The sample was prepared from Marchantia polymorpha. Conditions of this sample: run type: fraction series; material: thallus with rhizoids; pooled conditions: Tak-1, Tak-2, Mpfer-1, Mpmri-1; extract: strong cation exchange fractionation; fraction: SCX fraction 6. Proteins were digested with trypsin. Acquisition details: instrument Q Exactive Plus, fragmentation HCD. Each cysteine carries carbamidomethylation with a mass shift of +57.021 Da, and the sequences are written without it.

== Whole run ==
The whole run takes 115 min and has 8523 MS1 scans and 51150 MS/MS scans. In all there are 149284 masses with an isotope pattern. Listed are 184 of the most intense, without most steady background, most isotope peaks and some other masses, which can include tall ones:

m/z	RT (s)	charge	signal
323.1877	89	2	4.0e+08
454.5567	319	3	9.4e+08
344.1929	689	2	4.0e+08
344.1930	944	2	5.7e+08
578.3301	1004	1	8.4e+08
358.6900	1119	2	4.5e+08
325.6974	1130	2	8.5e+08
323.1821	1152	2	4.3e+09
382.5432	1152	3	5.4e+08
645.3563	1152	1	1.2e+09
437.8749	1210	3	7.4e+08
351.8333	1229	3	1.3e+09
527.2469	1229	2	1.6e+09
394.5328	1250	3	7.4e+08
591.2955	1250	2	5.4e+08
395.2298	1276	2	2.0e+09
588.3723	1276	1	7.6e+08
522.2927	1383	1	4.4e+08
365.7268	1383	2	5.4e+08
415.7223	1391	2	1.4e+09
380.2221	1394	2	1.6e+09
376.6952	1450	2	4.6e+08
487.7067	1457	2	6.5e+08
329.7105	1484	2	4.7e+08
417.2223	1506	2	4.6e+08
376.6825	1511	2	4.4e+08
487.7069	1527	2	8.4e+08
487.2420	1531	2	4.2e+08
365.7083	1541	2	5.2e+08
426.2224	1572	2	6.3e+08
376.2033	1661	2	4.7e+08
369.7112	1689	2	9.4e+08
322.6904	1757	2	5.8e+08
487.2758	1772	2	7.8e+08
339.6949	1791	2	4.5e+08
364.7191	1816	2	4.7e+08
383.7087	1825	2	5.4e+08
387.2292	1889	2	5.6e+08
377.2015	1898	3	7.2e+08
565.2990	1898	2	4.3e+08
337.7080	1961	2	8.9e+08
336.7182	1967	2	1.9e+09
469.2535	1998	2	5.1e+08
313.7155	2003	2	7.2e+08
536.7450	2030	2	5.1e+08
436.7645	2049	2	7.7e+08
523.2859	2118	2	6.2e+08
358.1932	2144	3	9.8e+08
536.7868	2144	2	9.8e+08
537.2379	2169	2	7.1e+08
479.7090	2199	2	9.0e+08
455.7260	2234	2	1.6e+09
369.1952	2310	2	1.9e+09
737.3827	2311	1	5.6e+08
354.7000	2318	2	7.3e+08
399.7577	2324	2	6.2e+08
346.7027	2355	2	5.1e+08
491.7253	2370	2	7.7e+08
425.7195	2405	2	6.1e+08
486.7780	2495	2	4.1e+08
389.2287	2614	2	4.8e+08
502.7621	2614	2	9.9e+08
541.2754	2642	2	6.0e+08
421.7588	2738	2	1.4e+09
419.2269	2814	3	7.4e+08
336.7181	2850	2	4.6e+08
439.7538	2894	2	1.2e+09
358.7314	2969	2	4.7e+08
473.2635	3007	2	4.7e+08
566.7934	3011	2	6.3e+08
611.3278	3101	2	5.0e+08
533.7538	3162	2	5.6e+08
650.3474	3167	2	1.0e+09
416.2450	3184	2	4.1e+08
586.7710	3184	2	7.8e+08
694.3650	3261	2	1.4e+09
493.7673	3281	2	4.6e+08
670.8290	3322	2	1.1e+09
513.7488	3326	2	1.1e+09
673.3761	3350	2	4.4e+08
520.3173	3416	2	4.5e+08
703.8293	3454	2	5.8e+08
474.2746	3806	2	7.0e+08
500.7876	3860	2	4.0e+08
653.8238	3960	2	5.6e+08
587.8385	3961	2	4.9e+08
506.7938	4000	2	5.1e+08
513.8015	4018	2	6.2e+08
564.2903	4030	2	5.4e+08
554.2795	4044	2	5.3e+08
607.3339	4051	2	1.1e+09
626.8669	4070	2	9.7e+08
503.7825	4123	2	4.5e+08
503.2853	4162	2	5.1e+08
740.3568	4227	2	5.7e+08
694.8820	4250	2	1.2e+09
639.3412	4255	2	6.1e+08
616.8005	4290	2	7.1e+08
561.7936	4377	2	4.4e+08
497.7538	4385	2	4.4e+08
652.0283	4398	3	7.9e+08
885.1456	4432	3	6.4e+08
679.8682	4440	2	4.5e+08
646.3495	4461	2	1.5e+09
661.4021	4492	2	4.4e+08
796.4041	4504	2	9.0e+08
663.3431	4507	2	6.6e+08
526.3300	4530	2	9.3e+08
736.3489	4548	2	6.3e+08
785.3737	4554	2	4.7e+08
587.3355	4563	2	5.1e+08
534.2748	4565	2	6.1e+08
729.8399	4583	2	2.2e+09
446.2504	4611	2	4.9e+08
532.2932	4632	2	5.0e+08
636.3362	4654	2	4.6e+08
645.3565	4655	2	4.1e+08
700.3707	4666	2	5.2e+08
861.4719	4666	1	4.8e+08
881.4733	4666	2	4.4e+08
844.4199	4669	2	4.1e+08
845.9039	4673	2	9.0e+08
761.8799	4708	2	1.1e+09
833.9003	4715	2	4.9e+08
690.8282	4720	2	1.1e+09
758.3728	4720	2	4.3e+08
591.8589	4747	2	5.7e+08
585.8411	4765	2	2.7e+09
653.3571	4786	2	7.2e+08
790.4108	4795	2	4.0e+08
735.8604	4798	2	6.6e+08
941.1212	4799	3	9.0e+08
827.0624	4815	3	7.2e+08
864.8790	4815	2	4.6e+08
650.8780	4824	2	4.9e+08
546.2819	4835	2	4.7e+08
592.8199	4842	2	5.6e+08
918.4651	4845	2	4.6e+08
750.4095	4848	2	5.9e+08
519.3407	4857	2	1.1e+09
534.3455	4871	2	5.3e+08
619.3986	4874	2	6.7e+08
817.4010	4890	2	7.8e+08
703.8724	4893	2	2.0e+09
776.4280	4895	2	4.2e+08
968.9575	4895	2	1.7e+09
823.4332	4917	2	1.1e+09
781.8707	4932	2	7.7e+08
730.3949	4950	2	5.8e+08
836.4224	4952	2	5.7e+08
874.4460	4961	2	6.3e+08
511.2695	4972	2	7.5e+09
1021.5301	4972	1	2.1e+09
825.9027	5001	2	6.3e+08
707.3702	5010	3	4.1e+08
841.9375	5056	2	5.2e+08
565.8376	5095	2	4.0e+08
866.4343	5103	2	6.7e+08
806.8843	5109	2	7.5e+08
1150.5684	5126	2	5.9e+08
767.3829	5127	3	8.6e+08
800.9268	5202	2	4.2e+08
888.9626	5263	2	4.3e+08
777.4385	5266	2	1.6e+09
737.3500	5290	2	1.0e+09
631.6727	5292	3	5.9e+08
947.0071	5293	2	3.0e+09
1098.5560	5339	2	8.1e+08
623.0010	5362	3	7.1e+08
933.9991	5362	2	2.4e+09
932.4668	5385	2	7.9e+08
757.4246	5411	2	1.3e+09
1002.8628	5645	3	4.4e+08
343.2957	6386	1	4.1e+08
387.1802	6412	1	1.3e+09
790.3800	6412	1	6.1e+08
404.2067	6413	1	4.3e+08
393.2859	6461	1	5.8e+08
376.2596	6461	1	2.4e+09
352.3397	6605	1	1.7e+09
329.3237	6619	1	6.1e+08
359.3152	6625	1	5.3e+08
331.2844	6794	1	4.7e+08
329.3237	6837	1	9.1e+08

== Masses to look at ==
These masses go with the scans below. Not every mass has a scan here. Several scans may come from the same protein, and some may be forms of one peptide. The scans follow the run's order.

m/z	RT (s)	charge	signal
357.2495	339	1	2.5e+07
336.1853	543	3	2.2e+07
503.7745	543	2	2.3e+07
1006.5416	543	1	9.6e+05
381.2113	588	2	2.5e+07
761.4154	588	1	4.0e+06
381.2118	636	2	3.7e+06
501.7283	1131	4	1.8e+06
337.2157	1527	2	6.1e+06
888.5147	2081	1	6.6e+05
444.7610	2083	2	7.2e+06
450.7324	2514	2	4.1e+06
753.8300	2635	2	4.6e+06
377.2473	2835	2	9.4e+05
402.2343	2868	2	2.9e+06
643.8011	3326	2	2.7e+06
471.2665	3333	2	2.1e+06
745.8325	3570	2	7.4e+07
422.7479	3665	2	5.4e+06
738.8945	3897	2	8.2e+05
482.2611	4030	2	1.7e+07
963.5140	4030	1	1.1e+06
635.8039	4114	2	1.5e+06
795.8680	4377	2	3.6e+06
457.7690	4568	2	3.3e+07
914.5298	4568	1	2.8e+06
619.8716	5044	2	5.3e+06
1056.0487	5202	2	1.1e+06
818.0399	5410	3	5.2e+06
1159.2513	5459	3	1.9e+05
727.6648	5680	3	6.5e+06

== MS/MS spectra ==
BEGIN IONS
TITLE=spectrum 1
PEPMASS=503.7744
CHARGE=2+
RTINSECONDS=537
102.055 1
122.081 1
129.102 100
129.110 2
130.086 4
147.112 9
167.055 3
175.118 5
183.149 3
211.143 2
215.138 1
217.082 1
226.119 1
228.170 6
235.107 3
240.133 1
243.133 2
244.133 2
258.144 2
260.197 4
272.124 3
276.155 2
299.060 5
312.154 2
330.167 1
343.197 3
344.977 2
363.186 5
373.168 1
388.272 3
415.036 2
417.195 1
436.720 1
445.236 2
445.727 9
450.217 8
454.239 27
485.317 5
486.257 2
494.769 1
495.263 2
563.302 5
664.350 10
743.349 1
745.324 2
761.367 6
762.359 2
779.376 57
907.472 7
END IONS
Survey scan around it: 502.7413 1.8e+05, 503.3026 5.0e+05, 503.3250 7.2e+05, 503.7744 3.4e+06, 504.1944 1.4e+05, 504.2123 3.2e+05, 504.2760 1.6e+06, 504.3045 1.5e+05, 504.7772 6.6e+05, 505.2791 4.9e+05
Possible identities:
1) VKDTLSSEK - 0.99
What each peak is: E immonium = 102.055, y1-H2O+ = 129.102, y1-NH3+ = 130.086, y1+ = 147.112, b2-NH3+ = 211.143, internal-TL = 215.138, internal-DT = 217.082, b2+ = 228.170, y2-H2O+ = 258.144, y2+ = 276.155, internal-DTL-H2O = 312.154, internal-DTL = 330.167, b3+ = 343.197, y3+ = 363.186, internal-DTLS = 417.195, y8-H2O++ = 445.236, y8-NH3++ = 445.727, y4+ = 450.217, y8++ = 454.239, precursor-H2O++ = 494.769, precursor-NH3++ = 495.263, y5+ = 563.302, y6+ = 664.350, y7-H2O+ = 761.367, y7+ = 779.376, y8+ = 907.472

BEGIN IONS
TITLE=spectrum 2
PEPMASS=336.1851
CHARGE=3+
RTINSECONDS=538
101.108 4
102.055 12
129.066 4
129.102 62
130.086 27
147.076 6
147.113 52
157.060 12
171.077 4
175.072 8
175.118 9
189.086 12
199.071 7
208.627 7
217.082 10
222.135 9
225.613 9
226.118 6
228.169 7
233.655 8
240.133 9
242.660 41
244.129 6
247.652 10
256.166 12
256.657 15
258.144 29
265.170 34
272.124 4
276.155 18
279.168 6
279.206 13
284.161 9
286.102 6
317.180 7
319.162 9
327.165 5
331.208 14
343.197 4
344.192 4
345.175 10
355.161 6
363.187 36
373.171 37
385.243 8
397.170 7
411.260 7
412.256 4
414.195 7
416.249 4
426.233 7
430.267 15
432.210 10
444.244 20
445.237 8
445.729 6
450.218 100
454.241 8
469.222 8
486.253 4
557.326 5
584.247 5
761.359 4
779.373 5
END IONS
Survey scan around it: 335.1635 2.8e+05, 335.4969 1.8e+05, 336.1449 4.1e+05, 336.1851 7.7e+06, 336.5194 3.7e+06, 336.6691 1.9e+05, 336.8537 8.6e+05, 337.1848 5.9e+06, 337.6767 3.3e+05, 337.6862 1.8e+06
The same neutral mass as scan 1, at another charge and at about the same time. The peaks in common include scan 1's b2+, b3+, y1+, y2+, y3+, y4+, y7+ and y8++.
Possible identities:
1) VKDTLSSEK - 0.99
What each peak is: K immonium = 101.108, E immonium = 102.055, y1-H2O+ = 129.102, y1-NH3+ = 130.086, internal-SS-CO = 147.076, y1+ = 147.113, internal-SS-H2O = 157.060, internal-SS = 175.072, internal-DT-CO = 189.086, internal-DT-H2O = 199.071, internal-DT = 217.082, y4++ = 225.613, b2+ = 228.169, internal-KD = 244.129, y2-H2O+ = 258.144, y2+ = 276.155, b5++ = 279.168, b3+ = 343.197, y3-H2O+ = 345.175, y3+ = 363.187, a4+ = 416.249, b4-H2O+ = 426.233, y4-H2O+ = 432.210, b4+ = 444.244, y8-H2O++ = 445.237, y8-NH3++ = 445.729, y4+ = 450.218, y8++ = 454.241, b5+ = 557.326, y7-H2O+ = 761.359, y7+ = 779.373

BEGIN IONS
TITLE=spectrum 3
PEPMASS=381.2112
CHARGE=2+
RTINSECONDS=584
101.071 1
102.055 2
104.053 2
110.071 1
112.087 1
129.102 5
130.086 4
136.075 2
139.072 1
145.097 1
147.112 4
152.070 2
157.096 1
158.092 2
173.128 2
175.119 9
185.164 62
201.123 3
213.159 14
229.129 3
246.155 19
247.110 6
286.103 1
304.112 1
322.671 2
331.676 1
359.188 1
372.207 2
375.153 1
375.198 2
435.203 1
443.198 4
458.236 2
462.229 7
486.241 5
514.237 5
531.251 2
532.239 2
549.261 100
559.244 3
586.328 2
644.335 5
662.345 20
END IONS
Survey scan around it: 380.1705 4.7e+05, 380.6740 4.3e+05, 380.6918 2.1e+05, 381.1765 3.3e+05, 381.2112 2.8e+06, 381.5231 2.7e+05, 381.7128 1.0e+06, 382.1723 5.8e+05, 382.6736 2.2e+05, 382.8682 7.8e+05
Possible identities:
1) VLSSEAR - 0.99
What each peak is: E immonium = 102.055, R-NH3 immonium = 112.087, y1-NH3+ = 158.092, internal-LS-CO = 173.128, y1+ = 175.119, a2+ = 185.164, internal-LS = 201.123, b2+ = 213.159, y2-NH3+ = 229.129, y2+ = 246.155, internal-SSE-H2O = 286.103, internal-SSE = 304.112, y6-H2O++ = 322.671, y6++ = 331.676, precursor-H2O++ = 372.207, internal-SSEA = 375.153, y3+ = 375.198, y4+ = 462.229, y5-H2O+ = 531.251, y5-NH3+ = 532.239, y5+ = 549.261, y6-H2O+ = 644.335, y6+ = 662.345

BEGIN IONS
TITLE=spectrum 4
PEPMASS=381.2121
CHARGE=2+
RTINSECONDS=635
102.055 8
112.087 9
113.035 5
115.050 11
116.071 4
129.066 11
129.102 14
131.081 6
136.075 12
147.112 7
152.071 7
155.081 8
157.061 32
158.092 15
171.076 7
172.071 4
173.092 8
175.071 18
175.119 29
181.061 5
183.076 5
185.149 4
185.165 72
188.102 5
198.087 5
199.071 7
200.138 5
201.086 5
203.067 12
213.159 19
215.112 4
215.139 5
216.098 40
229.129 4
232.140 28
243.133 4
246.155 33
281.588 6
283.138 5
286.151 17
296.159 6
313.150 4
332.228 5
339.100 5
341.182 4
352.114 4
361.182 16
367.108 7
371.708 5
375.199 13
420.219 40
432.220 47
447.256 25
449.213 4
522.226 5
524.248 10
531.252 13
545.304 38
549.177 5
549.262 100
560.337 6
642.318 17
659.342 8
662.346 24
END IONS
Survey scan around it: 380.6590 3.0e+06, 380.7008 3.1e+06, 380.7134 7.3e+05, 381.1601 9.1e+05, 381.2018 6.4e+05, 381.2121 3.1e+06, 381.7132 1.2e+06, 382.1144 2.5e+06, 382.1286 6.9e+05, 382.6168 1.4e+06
Same precursor as scan 3. The peaks in common include scan 3's b2+, y1+, y2+, y3+, y5+ and y6+.
Possible identities:
1) VLSSEAR - 0.65
2) VLEGTSR - 0.30
More than one peptide fits the precursor and some of the fragments.
What each peak is (best match): E immonium = 102.055, R-NH3 immonium = 112.087, y1-NH3+ = 158.092, y1+ = 175.119, a2+ = 185.165, b2+ = 213.159, y2-NH3+ = 229.129, y2+ = 246.155, y3+ = 375.199, y5-H2O+ = 531.252, y5+ = 549.262, y6+ = 662.346

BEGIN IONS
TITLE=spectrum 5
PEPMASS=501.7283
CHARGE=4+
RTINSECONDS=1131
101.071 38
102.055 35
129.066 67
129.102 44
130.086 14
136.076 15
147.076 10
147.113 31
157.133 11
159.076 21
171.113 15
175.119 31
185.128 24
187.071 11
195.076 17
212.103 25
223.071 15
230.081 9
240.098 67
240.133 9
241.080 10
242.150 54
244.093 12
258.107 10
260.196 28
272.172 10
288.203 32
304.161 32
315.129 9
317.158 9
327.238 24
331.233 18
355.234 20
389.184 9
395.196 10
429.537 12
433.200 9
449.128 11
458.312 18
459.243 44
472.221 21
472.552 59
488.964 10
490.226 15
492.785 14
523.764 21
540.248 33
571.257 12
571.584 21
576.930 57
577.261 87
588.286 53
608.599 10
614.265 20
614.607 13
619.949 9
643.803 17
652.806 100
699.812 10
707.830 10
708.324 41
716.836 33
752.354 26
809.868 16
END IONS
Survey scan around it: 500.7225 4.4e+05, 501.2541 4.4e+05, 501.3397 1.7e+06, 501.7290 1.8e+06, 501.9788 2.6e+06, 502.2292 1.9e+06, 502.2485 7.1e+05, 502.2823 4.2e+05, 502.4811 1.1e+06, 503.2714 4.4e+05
Possible identities:
1) EQQDAQEEEKREAEER - 0.99
What each peak is: Q immonium = 101.071, a1+ = 102.055, y1+ = 175.119, b2-H2O+ = 240.098, b2-NH3+ = 241.080, b2+ = 258.107, y2+ = 304.161, internal-QDA = 315.129, y6++ = 395.196, y3+ = 433.200, y7++ = 459.243, y8++ = 523.764, y13+++ = 540.248, y9++ = 588.286, y10-H2O++ = 643.803, y10++ = 652.806, y11-H2O++ = 707.830, y11-NH3++ = 708.324, y11++ = 716.836, y12++ = 752.354, y13++ = 809.868

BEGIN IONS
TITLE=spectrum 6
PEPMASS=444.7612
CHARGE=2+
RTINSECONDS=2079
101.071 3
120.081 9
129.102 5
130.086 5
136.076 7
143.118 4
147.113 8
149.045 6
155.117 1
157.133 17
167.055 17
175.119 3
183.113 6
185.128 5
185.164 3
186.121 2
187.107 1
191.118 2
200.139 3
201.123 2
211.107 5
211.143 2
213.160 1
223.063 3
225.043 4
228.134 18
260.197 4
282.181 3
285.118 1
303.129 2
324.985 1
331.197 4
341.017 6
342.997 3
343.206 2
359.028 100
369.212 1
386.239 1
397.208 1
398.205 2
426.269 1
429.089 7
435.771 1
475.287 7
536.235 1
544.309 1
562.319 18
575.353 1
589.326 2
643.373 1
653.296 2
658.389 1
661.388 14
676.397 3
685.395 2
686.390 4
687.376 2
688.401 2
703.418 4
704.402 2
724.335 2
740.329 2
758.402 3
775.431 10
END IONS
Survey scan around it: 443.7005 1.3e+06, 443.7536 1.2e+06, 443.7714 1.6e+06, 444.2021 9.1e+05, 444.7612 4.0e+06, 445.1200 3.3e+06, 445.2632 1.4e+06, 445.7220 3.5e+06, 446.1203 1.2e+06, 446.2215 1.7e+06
Possible identities:
1) LNVSGGTIK - 0.99
What each peak is: y1-H2O+ = 129.102, y1-NH3+ = 130.086, y1+ = 147.113, a2+ = 200.139, y4-NH3++ = 201.123, b2-NH3+ = 211.107, b2+ = 228.134, y2+ = 260.197, internal-SGGT = 303.129, y7++ = 331.197, b4-NH3+ = 397.208, y5+ = 475.287, y6-H2O+ = 544.309, y6+ = 562.319, y7-H2O+ = 643.373, y7+ = 661.388, y8-NH3+ = 758.402, y8+ = 775.431

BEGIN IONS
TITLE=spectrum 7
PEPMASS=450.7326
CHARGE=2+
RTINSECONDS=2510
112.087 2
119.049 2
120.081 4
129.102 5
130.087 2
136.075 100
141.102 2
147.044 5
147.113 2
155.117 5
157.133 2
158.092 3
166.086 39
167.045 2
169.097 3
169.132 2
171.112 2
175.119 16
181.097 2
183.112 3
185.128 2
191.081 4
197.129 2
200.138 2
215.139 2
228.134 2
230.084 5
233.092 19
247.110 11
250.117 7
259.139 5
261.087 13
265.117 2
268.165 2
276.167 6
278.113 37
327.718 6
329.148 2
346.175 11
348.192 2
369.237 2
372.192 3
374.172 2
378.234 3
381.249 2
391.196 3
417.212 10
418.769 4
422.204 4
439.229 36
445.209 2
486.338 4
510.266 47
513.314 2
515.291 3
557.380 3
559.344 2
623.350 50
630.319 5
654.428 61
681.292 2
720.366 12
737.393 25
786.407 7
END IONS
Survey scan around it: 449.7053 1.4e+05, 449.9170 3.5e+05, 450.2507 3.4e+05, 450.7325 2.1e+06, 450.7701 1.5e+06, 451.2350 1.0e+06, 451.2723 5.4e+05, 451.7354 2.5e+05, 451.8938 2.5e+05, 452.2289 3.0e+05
Possible identities:
1) YNLAYTR - 0.99
What each peak is: R-NH3 immonium = 112.087, Y immonium = 136.075, internal-LA-CO = 157.133, y1-NH3+ = 158.092, y1+ = 175.119, internal-LA = 185.128, internal-NL-CO = 200.138, internal-NL = 228.134, a2+ = 250.117, y2-NH3+ = 259.139, b2-NH3+ = 261.087, internal-YT = 265.117, y2+ = 276.167, b2+ = 278.113, internal-LAY = 348.192, b3-NH3+ = 374.172, b3+ = 391.196, y3-NH3+ = 422.204, y3+ = 439.229, b4-NH3+ = 445.209, y4+ = 510.266, y5+ = 623.350, y6-NH3+ = 720.366, y6+ = 737.393

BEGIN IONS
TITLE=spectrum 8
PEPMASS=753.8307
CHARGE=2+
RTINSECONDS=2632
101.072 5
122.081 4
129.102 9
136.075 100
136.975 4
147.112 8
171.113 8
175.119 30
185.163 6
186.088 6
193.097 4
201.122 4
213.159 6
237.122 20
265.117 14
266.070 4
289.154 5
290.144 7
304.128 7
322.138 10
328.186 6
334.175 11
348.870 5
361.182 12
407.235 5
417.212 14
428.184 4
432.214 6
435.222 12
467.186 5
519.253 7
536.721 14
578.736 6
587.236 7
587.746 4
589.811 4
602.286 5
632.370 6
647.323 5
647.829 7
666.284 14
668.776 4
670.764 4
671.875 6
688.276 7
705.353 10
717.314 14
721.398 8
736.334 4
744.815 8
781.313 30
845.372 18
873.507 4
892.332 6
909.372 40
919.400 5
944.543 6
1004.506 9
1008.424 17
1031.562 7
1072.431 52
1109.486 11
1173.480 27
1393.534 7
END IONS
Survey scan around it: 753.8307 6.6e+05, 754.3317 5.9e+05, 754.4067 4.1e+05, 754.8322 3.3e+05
Possible identities:
1) LGYTYQDM(ox)SAADR - 0.99
What each peak is: Q immonium = 101.072, Y immonium = 136.075, b2+ = 171.113, y1+ = 175.119, internal-YT-CO = 237.122, internal-YT = 265.117, y2+ = 290.144, internal-GYT-H2O = 304.128, internal-GYT = 322.138, b3+ = 334.175, y3+ = 361.182, b4-H2O+ = 417.212, y4+ = 432.214, b4+ = 435.222, y5+ = 519.253, y9++ = 536.721, y10-NH3++ = 578.736, y10++ = 587.236, y6-CH4SO+ = 602.286, y6+ = 666.284, y11++ = 668.776, y12-H2O++ = 688.276, y7-CH4SO+ = 717.314, precursor-H2O++ = 744.815, y7+ = 781.313, y8-CH4SO+ = 845.372, y8+ = 909.372, y9+ = 1072.431, y10-CH4SO+ = 1109.486, y10+ = 1173.480

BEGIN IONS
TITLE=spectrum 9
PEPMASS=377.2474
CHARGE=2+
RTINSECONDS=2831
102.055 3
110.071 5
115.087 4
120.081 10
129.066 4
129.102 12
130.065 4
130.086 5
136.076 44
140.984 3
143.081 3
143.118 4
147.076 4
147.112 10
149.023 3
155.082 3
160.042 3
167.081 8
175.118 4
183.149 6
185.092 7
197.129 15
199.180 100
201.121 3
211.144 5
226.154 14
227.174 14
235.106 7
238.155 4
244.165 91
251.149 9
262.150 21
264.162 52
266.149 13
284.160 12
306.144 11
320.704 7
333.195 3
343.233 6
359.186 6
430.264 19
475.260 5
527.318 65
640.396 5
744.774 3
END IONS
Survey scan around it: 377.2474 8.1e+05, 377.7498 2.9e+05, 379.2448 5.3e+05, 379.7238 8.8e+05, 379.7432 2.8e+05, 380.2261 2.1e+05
Possible identities:
1) LIPSVPK - 0.99
What each peak is: y1-H2O+ = 129.102, y1-NH3+ = 130.086, y1+ = 147.112, internal-PS-H2O = 167.081, internal-IP-CO = 183.149, internal-PS = 185.092, internal-VP = 197.129, a2+ = 199.180, internal-IP = 211.144, y2-H2O+ = 226.154, b2+ = 227.174, y2+ = 244.165, y5++ = 264.162, internal-PSV-H2O = 266.149, internal-PSV = 284.160, y6++ = 320.704, y3+ = 343.233, y4+ = 430.264, y5+ = 527.318, y6+ = 640.396

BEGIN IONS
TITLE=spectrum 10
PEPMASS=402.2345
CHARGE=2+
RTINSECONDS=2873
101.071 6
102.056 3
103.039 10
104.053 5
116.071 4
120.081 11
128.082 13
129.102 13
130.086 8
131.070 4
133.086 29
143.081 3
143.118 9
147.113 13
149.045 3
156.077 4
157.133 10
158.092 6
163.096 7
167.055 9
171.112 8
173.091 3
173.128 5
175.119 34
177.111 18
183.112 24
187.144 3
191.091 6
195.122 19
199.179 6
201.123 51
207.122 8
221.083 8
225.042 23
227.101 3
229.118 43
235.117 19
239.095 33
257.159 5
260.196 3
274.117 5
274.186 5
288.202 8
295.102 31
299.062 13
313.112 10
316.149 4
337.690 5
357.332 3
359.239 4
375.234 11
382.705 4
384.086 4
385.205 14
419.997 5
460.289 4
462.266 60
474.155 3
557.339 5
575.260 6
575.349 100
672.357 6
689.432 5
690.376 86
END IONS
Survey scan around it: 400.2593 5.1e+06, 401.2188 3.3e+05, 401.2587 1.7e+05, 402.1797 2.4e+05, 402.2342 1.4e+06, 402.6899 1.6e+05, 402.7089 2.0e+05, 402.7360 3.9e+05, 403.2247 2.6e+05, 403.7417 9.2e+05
Possible identities:
1) LDLSTVR - 0.98
What each peak is: y1-NH3+ = 158.092, y1+ = 175.119, a2+ = 201.123, b2+ = 229.118, y2-NH3+ = 257.159, y2+ = 274.186, internal-DLS = 316.149, y3+ = 375.234, y4+ = 462.266, y5-H2O+ = 557.339, y5+ = 575.349, y6+ = 690.376

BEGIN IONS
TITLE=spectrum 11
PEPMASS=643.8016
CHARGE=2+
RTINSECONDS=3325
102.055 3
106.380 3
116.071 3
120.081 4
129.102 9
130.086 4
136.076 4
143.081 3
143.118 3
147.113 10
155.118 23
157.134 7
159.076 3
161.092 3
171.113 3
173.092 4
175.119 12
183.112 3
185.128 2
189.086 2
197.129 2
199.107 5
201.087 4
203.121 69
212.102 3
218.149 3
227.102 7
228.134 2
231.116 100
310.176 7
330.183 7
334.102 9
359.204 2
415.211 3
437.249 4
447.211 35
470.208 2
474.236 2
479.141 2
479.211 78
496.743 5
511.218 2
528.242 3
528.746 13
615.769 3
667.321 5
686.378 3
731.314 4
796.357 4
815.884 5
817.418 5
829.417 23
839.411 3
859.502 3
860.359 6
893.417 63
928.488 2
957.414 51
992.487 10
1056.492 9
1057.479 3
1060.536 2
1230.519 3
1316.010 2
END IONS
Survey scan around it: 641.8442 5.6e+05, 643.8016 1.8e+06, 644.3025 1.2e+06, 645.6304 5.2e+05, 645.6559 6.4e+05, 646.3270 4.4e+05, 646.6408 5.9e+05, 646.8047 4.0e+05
Possible identities:
1) VMVPEM(ox)M(ox)YVR - 0.99
What each peak is: E immonium = 102.055, Y immonium = 136.076, y1+ = 175.119, internal-VP = 197.129, internal-PE-CO = 199.107, a2+ = 203.121, internal-PE = 227.102, b2+ = 231.116, b3+ = 330.183, y3+ = 437.249, y7-CH4SO++ = 447.211, y7-H2O++ = 470.208, y7++ = 479.211, y8-CH4SO++ = 496.743, y8++ = 528.746, y5-CH4SO+ = 667.321, y5+ = 731.314, y6+ = 860.359, y7-CH4SO+ = 893.417, y7+ = 957.414, y8-CH4SO+ = 992.487, y8+ = 1056.492

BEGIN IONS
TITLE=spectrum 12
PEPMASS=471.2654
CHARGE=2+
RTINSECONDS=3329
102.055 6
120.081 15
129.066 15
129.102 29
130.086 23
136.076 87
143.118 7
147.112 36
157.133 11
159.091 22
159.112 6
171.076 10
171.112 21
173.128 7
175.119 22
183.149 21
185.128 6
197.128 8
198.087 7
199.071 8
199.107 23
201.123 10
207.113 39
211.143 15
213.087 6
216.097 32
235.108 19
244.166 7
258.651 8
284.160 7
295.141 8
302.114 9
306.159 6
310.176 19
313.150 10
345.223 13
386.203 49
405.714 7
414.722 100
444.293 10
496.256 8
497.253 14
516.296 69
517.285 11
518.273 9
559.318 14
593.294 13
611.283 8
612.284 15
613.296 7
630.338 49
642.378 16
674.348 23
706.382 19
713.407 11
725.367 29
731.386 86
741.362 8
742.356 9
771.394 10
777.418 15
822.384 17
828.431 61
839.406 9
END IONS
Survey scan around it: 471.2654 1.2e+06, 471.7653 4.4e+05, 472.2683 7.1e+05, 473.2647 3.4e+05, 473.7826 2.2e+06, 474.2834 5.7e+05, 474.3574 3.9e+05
Possible identities:
1) LPTNPIMR - 0.99
What each peak is: y1+ = 175.119, a2+ = 183.149, b2+ = 211.143, y4++ = 258.651, internal-PTN-H2O = 295.141, y2+ = 306.159, internal-PTN = 313.150, y7-H2O++ = 405.714, y7++ = 414.722, y4+ = 516.296, y5+ = 630.338, y6+ = 731.386, y7+ = 828.431
Likely co-fragmented peptide: LGPDDVGLR (2+, m/z 471.26): b2+ = 171.112, y3+ = 345.223, y4+ = 444.293, y5+ = 559.318, y6+ = 674.348, y7+ = 771.394

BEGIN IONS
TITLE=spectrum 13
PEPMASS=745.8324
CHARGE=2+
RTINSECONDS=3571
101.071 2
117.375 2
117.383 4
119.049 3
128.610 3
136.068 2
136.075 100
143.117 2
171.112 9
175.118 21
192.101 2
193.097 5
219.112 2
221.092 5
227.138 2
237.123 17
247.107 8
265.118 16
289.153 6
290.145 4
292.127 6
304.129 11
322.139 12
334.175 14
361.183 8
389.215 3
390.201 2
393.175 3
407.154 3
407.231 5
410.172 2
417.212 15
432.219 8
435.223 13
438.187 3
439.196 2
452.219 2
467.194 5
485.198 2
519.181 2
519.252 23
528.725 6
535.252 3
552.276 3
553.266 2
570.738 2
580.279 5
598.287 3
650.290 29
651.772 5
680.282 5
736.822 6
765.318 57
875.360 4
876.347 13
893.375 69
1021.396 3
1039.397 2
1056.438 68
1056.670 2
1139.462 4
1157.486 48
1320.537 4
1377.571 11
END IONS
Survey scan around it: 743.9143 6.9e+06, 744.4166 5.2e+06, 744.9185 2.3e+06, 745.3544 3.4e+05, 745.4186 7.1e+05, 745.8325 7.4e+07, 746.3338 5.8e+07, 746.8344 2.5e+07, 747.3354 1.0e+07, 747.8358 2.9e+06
Compared with scan 8, the neutral mass is about 16.00 Da lighter. Recurring here: scan 8's b2+, b3+, b4+, y1+, y2+, y3+, y4+ and y5+. Moved by the same mass, divided by the ion's charge: scan 8's y6+ to 650.290, y7+ to 765.318, y8+ to 893.375, y9+ to 1056.438, y9++ to 528.725.
Possible identities:
1) LGYTYQDMSAADR - 0.99
What each peak is: Q immonium = 101.071, Y immonium = 136.075, a2+ = 143.117, b2+ = 171.112, y1+ = 175.118, internal-GY-CO = 193.097, internal-GY = 221.092, internal-YT-CO = 237.123, internal-YT-H2O = 247.107, internal-YT = 265.118, y2+ = 290.145, internal-YQ = 292.127, internal-GYT-H2O = 304.129, internal-GYT = 322.139, b3+ = 334.175, y3+ = 361.183, internal-TYQ = 393.175, internal-YQD = 407.154, a4+ = 407.231, b4-H2O+ = 417.212, y4+ = 432.219, b4+ = 435.223, y8-H2O++ = 438.187, internal-GYTY = 485.198, y5+ = 519.252, y9++ = 528.725, y10-NH3++ = 570.738, b5-H2O+ = 580.279, b5+ = 598.287, y6+ = 650.290, y11-H2O++ = 651.772, y12-H2O++ = 680.282, precursor-H2O++ = 736.822, y7+ = 765.318, y8-H2O+ = 875.360, y8-NH3+ = 876.347, y8+ = 893.375, y9+ = 1056.438, y10+ = 1157.486, y12+ = 1377.571

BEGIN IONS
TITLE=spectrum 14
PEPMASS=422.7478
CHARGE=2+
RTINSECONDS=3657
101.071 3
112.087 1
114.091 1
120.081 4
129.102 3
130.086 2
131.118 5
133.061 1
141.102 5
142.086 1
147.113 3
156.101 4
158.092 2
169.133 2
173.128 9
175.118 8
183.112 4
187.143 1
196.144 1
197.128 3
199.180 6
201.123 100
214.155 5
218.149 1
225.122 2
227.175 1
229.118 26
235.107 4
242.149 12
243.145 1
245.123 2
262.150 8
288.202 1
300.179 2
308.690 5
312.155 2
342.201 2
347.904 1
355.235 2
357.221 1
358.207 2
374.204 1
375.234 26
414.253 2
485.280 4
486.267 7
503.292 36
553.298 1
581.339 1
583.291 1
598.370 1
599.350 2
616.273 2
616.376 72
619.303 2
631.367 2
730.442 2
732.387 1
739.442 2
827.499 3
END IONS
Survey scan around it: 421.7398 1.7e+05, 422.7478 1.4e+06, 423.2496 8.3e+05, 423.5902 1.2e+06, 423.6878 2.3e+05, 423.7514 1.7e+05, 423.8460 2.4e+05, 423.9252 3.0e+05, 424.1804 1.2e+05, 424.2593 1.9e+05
Possible identities:
1) DILQLSR - 0.80
What each peak is: Q immonium = 101.071, R-NH3 immonium = 112.087, y1-NH3+ = 158.092, y1+ = 175.118, internal-IL-CO = 199.180, a2+ = 201.123, internal-LQ-CO = 214.155, internal-IL = 227.175, b2+ = 229.118, internal-LQ = 242.149, y4-H2O++ = 243.145, y2-NH3+ = 245.123, y2+ = 262.150, y5-NH3++ = 300.179, y5++ = 308.690, b3+ = 342.201, internal-ILQ = 355.235, y3-H2O+ = 357.221, y3-NH3+ = 358.207, y3+ = 375.234, y4-H2O+ = 485.280, y4-NH3+ = 486.267, y4+ = 503.292, y5-H2O+ = 598.370, y5-NH3+ = 599.350, y5+ = 616.376

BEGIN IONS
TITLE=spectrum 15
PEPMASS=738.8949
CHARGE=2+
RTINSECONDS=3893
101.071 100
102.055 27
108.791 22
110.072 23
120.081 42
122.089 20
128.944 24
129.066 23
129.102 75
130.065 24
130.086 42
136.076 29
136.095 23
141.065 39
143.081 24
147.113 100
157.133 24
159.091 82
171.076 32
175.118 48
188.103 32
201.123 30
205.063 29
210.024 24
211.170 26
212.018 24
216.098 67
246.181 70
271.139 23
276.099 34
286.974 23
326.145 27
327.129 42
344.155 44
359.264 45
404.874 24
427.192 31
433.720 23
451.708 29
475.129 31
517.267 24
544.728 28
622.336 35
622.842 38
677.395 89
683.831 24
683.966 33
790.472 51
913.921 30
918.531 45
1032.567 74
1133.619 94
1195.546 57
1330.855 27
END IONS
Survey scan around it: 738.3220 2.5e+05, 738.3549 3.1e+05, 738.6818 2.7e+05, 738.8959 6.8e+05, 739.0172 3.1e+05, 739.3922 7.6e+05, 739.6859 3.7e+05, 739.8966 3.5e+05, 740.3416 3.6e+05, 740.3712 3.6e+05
Possible identities:
1) NTQTNQINGFIVK - 0.99
What each peak is: Q immonium = 101.071, F immonium = 120.081, y1-H2O+ = 129.102, y1-NH3+ = 130.086, y1+ = 147.113, a2+ = 188.103, b2+ = 216.098, y2+ = 246.181, b3-H2O+ = 326.145, b3-NH3+ = 327.129, b3+ = 344.155, y3+ = 359.264, b4-H2O+ = 427.192, y11-H2O++ = 622.336, y11-NH3++ = 622.842, y6+ = 677.395, y7+ = 790.472, y8+ = 918.531, y9+ = 1032.567, y10+ = 1133.619

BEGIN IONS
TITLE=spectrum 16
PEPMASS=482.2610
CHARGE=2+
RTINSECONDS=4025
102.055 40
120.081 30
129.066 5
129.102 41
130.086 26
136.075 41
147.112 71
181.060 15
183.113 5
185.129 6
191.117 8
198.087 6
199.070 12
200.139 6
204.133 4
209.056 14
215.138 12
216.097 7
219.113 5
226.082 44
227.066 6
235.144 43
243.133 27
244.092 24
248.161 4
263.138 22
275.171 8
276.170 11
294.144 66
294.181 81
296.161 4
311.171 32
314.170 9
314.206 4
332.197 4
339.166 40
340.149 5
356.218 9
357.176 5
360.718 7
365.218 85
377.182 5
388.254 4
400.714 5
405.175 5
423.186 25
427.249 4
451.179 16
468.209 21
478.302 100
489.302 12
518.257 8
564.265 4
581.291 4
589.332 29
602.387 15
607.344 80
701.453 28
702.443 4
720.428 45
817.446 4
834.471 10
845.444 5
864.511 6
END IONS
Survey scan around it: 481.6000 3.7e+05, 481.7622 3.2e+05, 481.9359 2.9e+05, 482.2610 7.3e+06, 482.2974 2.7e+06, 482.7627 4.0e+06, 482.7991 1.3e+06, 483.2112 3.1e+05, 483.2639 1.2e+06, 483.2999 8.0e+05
Possible identities:
1) ENLELAFK - 0.99
What each peak is: a1+ = 102.055, F immonium = 120.081, y1-H2O+ = 129.102, y1-NH3+ = 130.086, y1+ = 147.112, internal-LA = 185.129, internal-AF-CO = 191.117, internal-LE-CO = 215.138, a2+ = 216.097, internal-AF = 219.113, b2-H2O+ = 226.082, b2-NH3+ = 227.066, internal-LE = 243.133, b2+ = 244.092, y2-H2O+ = 276.170, y2+ = 294.181, internal-ELA-H2O = 296.161, internal-ELA = 314.170, internal-LAF = 332.197, b3-H2O+ = 339.166, b3-NH3+ = 340.149, internal-LEL = 356.218, b3+ = 357.176, y6++ = 360.718, y3+ = 365.218, b4-H2O+ = 468.209, y4+ = 478.302, b5-H2O+ = 581.291, y5-H2O+ = 589.332, y5+ = 607.344, y6+ = 720.428, y7-NH3+ = 817.446, y7+ = 834.471
Likely co-fragmented peptide: VYVITLAGK (2+, m/z 482.30): y2+ = 204.133, b2+ = 263.138, y3+ = 275.171, y4+ = 388.254, y5+ = 489.302, y6+ = 602.387, y7+ = 701.453

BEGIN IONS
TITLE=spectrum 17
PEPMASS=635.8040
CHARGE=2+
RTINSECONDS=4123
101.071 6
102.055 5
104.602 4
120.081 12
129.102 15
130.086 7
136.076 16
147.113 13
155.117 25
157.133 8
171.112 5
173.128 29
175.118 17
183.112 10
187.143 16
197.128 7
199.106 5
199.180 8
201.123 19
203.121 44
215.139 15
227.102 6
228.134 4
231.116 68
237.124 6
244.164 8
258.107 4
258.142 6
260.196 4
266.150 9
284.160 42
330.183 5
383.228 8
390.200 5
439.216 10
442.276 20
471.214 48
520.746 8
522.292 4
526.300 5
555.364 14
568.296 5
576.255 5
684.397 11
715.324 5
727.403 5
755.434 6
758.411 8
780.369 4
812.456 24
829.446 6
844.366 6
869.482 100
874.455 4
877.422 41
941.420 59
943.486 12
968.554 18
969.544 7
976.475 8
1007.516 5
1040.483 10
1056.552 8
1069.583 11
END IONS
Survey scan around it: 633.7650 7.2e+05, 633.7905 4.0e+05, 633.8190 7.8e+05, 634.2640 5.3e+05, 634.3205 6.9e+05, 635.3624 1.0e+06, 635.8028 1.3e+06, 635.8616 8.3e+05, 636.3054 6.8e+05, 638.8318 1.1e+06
Relative to scan 11, the neutral mass is about 16.00 Da lighter. Shared peaks include that scan's b2+, b3+ and y1+. Moved by the same mass, divided by the ion's charge: scan 11's y5+ to 715.324, y6+ to 844.366, y7+ to 941.420, y7++ to 471.214, y8+ to 1040.483.
Possible identities:
1) VMVPEM(ox)MYVR - 0.80
2) VMVPEMM(ox)YVR - 0.15
Positional isomers that this scan does not fully resolve.
What each peak is (best match): E immonium = 102.055, Y immonium = 136.076, y1+ = 175.118, a2+ = 203.121, b2+ = 231.116, b3+ = 330.183, y7-CH4SO++ = 439.216, y7++ = 471.214, y8++ = 520.746, y4+ = 568.296, y5+ = 715.324, y6-CH4SO+ = 780.369, y6+ = 844.366, y7-CH4SO+ = 877.422, y7+ = 941.420, y8+ = 1040.483

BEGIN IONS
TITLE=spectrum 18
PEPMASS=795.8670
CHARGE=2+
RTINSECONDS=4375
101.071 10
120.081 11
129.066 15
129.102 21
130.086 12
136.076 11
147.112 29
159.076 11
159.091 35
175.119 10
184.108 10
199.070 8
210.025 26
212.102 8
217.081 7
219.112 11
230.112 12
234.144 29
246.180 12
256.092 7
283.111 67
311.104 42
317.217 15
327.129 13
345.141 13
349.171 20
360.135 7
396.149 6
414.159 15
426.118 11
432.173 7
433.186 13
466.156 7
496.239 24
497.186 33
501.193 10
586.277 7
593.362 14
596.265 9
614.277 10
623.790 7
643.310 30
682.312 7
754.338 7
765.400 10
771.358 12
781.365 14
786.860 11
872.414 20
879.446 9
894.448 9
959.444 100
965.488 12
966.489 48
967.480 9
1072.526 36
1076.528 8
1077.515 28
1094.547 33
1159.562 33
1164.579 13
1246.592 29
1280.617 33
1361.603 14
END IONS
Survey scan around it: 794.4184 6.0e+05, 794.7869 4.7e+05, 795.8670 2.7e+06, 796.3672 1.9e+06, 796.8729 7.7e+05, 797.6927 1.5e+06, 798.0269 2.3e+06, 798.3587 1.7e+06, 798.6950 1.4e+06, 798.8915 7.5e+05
Possible identities:
1) AGTDSSISTQFFDSK - 0.99
What each peak is: a2+ = 101.071, F immonium = 120.081, b2+ = 129.066, y1-H2O+ = 129.102, y1-NH3+ = 130.086, y1+ = 147.112, internal-GT = 159.076, internal-TD-H2O = 199.070, b3-H2O+ = 212.102, internal-TD = 217.081, b3+ = 230.112, y2+ = 234.144, b4-H2O+ = 327.129, b4+ = 345.141, y3+ = 349.171, b5-H2O+ = 414.159, b5+ = 432.173, y4+ = 496.239, b6-H2O+ = 501.193, b7-H2O+ = 614.277, y11++ = 623.790, y5+ = 643.310, y6-NH3+ = 754.338, y6+ = 771.358, precursor-H2O++ = 786.860, y7+ = 872.414, y8+ = 959.444, y9+ = 1072.526, y10+ = 1159.562, y11+ = 1246.592, y12+ = 1361.603

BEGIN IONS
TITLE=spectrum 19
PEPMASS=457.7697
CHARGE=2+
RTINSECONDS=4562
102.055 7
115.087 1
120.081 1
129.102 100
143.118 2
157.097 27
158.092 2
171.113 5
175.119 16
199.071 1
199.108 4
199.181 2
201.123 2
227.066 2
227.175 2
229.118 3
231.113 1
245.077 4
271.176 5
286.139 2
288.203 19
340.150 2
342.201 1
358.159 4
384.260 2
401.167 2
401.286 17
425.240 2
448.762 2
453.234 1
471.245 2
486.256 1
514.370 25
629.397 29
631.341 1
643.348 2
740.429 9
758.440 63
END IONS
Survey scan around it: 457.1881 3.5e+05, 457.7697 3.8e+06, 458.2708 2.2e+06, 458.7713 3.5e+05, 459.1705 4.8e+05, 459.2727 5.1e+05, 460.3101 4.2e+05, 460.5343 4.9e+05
Possible identities:
1) GVEDLILR - 0.99
What each peak is: E immonium = 102.055, a2+ = 129.102, b2+ = 157.097, y1-NH3+ = 158.092, y1+ = 175.119, internal-LI-CO = 199.181, internal-VE-CO = 201.123, internal-ED-H2O = 227.066, internal-LI = 227.175, internal-VE = 229.118, internal-ED = 245.077, y2-NH3+ = 271.176, b3+ = 286.139, y2+ = 288.203, internal-EDL-H2O = 340.150, internal-DLI = 342.201, internal-EDL = 358.159, y3-NH3+ = 384.260, b4+ = 401.167, y3+ = 401.286, precursor-H2O++ = 448.762, internal-EDLI = 471.245, y4+ = 514.370, y5+ = 629.397, y6+ = 758.440

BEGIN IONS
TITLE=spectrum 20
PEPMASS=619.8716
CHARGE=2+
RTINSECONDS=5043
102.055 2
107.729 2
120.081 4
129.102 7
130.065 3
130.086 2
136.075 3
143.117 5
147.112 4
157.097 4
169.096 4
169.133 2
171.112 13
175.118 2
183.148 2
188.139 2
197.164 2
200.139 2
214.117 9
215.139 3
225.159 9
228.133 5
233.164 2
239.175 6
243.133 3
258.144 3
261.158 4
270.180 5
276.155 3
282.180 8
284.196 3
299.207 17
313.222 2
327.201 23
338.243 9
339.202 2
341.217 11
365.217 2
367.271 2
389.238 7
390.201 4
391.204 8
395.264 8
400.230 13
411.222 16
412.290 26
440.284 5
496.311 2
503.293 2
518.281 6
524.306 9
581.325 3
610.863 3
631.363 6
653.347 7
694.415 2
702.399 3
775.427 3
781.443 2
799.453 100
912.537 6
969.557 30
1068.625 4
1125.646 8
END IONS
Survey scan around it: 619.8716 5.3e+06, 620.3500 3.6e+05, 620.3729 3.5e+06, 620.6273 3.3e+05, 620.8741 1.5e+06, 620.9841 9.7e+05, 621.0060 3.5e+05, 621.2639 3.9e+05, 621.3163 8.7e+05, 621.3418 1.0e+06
Possible identities:
1) LGVGLPALEIEK - 0.99
What each peak is: E immonium = 102.055, y1-H2O+ = 129.102, y1-NH3+ = 130.086, a2+ = 143.117, y1+ = 147.112, internal-GV = 157.097, internal-PA = 169.096, b2+ = 171.112, internal-GVG = 214.117, internal-LE-CO = 215.139, internal-LE = 243.133, y2-H2O+ = 258.144, b3+ = 270.180, y2+ = 276.155, internal-LPA = 282.180, a4+ = 299.207, b4+ = 327.201, internal-GLPA = 339.202, y3+ = 389.238, internal-LPAL = 395.264, y7++ = 400.230, internal-PALE = 411.222, a5+ = 412.290, b5+ = 440.284, y4+ = 518.281, internal-PALEI = 524.306, precursor-H2O++ = 610.863, y5+ = 631.363, internal-PALEIE = 653.347, y6+ = 702.399, y7-H2O+ = 781.443, y7+ = 799.453, y8+ = 912.537, y9+ = 969.557, y10+ = 1068.625, y11+ = 1125.646

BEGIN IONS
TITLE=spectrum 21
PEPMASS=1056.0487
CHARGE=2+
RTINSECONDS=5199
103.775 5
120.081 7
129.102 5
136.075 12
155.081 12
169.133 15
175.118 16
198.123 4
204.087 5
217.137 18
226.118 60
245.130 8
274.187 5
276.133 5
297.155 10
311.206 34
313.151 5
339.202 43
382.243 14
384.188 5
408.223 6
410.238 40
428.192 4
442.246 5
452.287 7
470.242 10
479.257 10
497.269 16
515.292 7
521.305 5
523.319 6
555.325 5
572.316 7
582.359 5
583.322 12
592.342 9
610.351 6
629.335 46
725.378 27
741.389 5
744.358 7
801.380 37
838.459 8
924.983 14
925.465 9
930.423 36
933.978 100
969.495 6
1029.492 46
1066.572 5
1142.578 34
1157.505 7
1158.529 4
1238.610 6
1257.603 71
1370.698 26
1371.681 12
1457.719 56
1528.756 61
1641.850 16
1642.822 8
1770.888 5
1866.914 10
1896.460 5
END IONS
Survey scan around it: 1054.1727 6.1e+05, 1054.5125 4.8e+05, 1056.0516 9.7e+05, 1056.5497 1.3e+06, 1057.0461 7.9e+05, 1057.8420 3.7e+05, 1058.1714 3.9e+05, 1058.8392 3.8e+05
Possible identities:
1) LMPGAIASIDIVEGDGGPGSVR - 0.99
What each peak is: internal-PG = 155.081, y1+ = 175.118, a2+ = 217.137, internal-PGA = 226.118, b2+ = 245.130, y2+ = 274.187, internal-PGAI = 339.202, internal-PGAIA = 410.238, a5+ = 442.246, b5+ = 470.242, internal-PGAIAS = 497.269, y5+ = 515.292, y6+ = 572.316, b6+ = 583.322, y7+ = 629.335, b8+ = 741.389, y8+ = 744.358, y9+ = 801.380, y20-H2O++ = 924.983, y20-NH3++ = 925.465, y10+ = 930.423, y20++ = 933.978, b10+ = 969.495, y11+ = 1029.492, y12+ = 1142.578, y13+ = 1257.603, y14+ = 1370.698, y15+ = 1457.719, y16+ = 1528.756, y17+ = 1641.850

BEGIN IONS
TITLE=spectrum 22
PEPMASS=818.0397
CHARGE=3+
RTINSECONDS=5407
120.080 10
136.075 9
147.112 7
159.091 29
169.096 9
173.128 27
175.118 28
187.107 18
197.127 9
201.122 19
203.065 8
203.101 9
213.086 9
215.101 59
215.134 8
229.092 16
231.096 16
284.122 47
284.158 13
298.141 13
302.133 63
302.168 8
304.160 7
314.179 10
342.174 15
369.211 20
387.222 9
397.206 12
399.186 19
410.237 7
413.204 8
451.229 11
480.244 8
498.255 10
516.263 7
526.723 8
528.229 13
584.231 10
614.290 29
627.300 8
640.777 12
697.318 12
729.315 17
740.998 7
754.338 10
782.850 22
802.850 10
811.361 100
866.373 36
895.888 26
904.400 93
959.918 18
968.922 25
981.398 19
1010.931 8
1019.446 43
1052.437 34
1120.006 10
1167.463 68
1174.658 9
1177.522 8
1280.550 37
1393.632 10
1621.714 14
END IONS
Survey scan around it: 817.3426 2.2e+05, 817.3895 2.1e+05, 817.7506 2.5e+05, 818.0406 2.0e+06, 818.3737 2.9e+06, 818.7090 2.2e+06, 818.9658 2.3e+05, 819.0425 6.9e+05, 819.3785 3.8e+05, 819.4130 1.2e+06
Possible identities:
1) VDSLTEWGGNLLDADHDYFER - 0.99
What each peak is: F immonium = 120.080, Y immonium = 136.075, W immonium = 159.091, internal-SL-CO = 173.128, y1+ = 175.118, a2+ = 187.107, internal-SL = 201.122, internal-DS = 203.065, internal-TE-CO = 203.101, internal-TE-H2O = 213.086, b2+ = 215.101, internal-GGN = 229.092, internal-TE = 231.096, b3-H2O+ = 284.122, internal-SLT-H2O = 284.158, b3+ = 302.133, internal-SLT = 302.168, y2+ = 304.160, internal-GGNL = 342.174, b4-H2O+ = 397.206, y3+ = 451.229, b5-H2O+ = 498.255, b5+ = 516.263, y8++ = 526.723, y9++ = 584.231, y4+ = 614.290, b6-H2O+ = 627.300, y10++ = 640.777, y11++ = 697.318, y5+ = 729.315, y12++ = 754.338, y13++ = 782.850, y14-NH3++ = 802.850, y14++ = 811.361, y6+ = 866.373, y15-NH3++ = 895.888, y15++ = 904.400, y16-H2O++ = 959.918, y16++ = 968.922, y7+ = 981.398, y17-NH3++ = 1010.931, y17++ = 1019.446, y8+ = 1052.437, y9+ = 1167.463, y10+ = 1280.550, y11+ = 1393.632, y14+ = 1621.714

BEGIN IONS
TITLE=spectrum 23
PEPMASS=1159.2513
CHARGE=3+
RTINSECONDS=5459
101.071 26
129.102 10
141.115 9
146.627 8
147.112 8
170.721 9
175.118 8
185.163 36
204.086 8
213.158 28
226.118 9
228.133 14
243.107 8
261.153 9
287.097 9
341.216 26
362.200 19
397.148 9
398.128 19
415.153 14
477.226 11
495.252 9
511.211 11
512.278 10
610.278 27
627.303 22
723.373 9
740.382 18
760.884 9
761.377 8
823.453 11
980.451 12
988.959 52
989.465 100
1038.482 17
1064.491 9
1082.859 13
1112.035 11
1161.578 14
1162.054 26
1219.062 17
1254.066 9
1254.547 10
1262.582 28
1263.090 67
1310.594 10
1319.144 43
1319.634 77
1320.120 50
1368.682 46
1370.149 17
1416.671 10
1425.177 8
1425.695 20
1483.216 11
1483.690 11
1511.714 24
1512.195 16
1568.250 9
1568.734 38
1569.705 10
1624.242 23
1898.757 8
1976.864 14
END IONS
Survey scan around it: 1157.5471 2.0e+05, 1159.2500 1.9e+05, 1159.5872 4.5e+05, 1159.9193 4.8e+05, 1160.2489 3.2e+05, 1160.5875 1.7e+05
Possible identities:
1) IVQNGDIVLSDVFVPDEDRLANINSFQDTNK - 0.99
What each peak is: Q immonium = 101.071, y1-H2O+ = 129.102, y1+ = 147.112, a2+ = 185.163, b2+ = 213.158, y2+ = 261.153, internal-NGD = 287.097, b3+ = 341.216, y3+ = 362.200, internal-QNGD = 415.153, y4+ = 477.226, b5-NH3+ = 495.252, b5+ = 512.278, b6-NH3+ = 610.278, b6+ = 627.303, b7+ = 740.382, y13++ = 760.884, y17-NH3++ = 980.451, y17++ = 988.959, y17++ M+1 = 989.465, y18++ = 1038.482, y19++ = 1112.035, y20++ = 1161.578, y21++ = 1219.062, y22-NH3++ = 1254.066, y22++ = 1262.582, y22++ M+1 = 1263.090, y23++ = 1319.144, y24++ = 1368.682, y28++ = 1568.250

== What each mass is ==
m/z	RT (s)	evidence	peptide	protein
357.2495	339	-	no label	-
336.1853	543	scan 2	VKDTLSSEK	Tyrosinase copper-binding domain-containing protein (A0AAF6BK96)
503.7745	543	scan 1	VKDTLSSEK	Tyrosinase copper-binding domain-containing protein (A0AAF6BK96)
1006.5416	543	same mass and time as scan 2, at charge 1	VKDTLSSEK	Tyrosinase copper-binding domain-containing protein (A0AAF6BK96)
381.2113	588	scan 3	VLSSEAR	Uncharacterized protein (A0AAF6B5N4)
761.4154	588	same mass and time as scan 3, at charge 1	VLSSEAR	Uncharacterized protein (A0AAF6B5N4)
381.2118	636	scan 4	VLSSEAR (uncertain)	Uncharacterized protein (A0AAF6B5N4), if the peptide is right
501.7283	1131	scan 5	EQQDAQEEEKREAEER	Uncharacterized protein (A0AAF6B5N4)
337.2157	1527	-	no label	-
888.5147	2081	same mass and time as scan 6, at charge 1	LNVSGGTIK	Uncharacterized protein (A0A176WGF8)
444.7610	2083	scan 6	LNVSGGTIK	Uncharacterized protein (A0A176WGF8)
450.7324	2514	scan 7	YNLAYTR	Tyrosinase copper-binding domain-containing protein (A0AAF6BK96)
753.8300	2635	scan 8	LGYTYQDM(ox)SAADR	Tyrosinase copper-binding domain-containing protein (A0AAF6BK96)
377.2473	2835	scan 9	LIPSVPK	START domain-containing protein (A0A176WDW0)
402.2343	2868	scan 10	LDLSTVR	START domain-containing protein (A0A176WDW0)
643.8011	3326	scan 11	VMVPEM(ox)M(ox)YVR	Tyrosinase copper-binding domain-containing protein (A0AAF6BK96)
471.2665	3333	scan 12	LPTNPIMR	Tyrosinase copper-binding domain-containing protein (A0AAF6BK96)
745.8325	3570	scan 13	LGYTYQDMSAADR	Tyrosinase copper-binding domain-containing protein (A0AAF6BK96)
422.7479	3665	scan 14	DILQLSR (uncertain)	-
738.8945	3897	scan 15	NTQTNQINGFIVK	Uncharacterized protein (A0A176WGF8)
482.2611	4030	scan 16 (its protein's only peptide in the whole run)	ENLELAFK	Uncharacterized protein (A0A176VV92) (rests on one peptide)
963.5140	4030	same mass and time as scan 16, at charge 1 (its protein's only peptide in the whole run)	ENLELAFK	Uncharacterized protein (A0A176VV92) (rests on one peptide)
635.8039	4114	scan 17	VMVPEM(ox)MYVR (site uncertain)	Tyrosinase copper-binding domain-containing protein (A0AAF6BK96)
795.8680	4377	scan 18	AGTDSSISTQFFDSK	PLAT domain-containing protein (A0A176VC70)
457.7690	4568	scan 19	GVEDLILR	Uncharacterized protein (A0AAF6B5N4)
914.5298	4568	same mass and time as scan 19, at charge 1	GVEDLILR	Uncharacterized protein (A0AAF6B5N4)
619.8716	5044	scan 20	LGVGLPALEIEK	Uncharacterized protein (A0A176WGF8)
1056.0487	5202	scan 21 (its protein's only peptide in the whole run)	LMPGAIASIDIVEGDGGPGSVR	Bet v I/Major latex protein domain-containing protein (A0A176VS91) (rests on one peptide)
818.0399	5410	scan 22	VDSLTEWGGNLLDADHDYFER	PLAT domain-containing protein (A0A176VC70)
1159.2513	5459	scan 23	IVQNGDIVLSDVFVPDEDRLANINSFQDTNK	Uncharacterized protein (A0A176WGF8)
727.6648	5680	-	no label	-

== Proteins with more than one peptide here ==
- Scans 1, 2, 7, 8, 11, 12, 13 and 17: 5 peptides of Tyrosinase copper-binding domain-containing protein (Mp_5g19980, A0AAF6BK96). These scans cover residues 80-87, 105-111, 395-416 and 492-501 of its 603 residues.
- Scans 3, 5 and 19: 3 peptides of Uncharacterized protein (Mp_4g02860, A0AAF6B5N4). These scans cover residues 37-52, 60-66 and 82-89 of its 136 residues. Scan 4 may belong here too.
- Scans 6, 15, 20 and 23: 4 peptides of Uncharacterized protein (AXG93_4421s1270, A0A176WGF8). These scans cover residues 40-51, 119-127, 242-254 and 273-303 of its 460 residues.
- Scans 9 and 10: 2 peptides of START domain-containing protein (AXG93_1962s1640, A0A176WDW0). These scans cover residues 671-677 and 804-810 of its 909 residues.
- Scans 18 and 22: 2 peptides of PLAT domain-containing protein (AXG93_163s1410, A0A176VC70). These scans cover residues 40-54 and 60-80 of its 167 residues.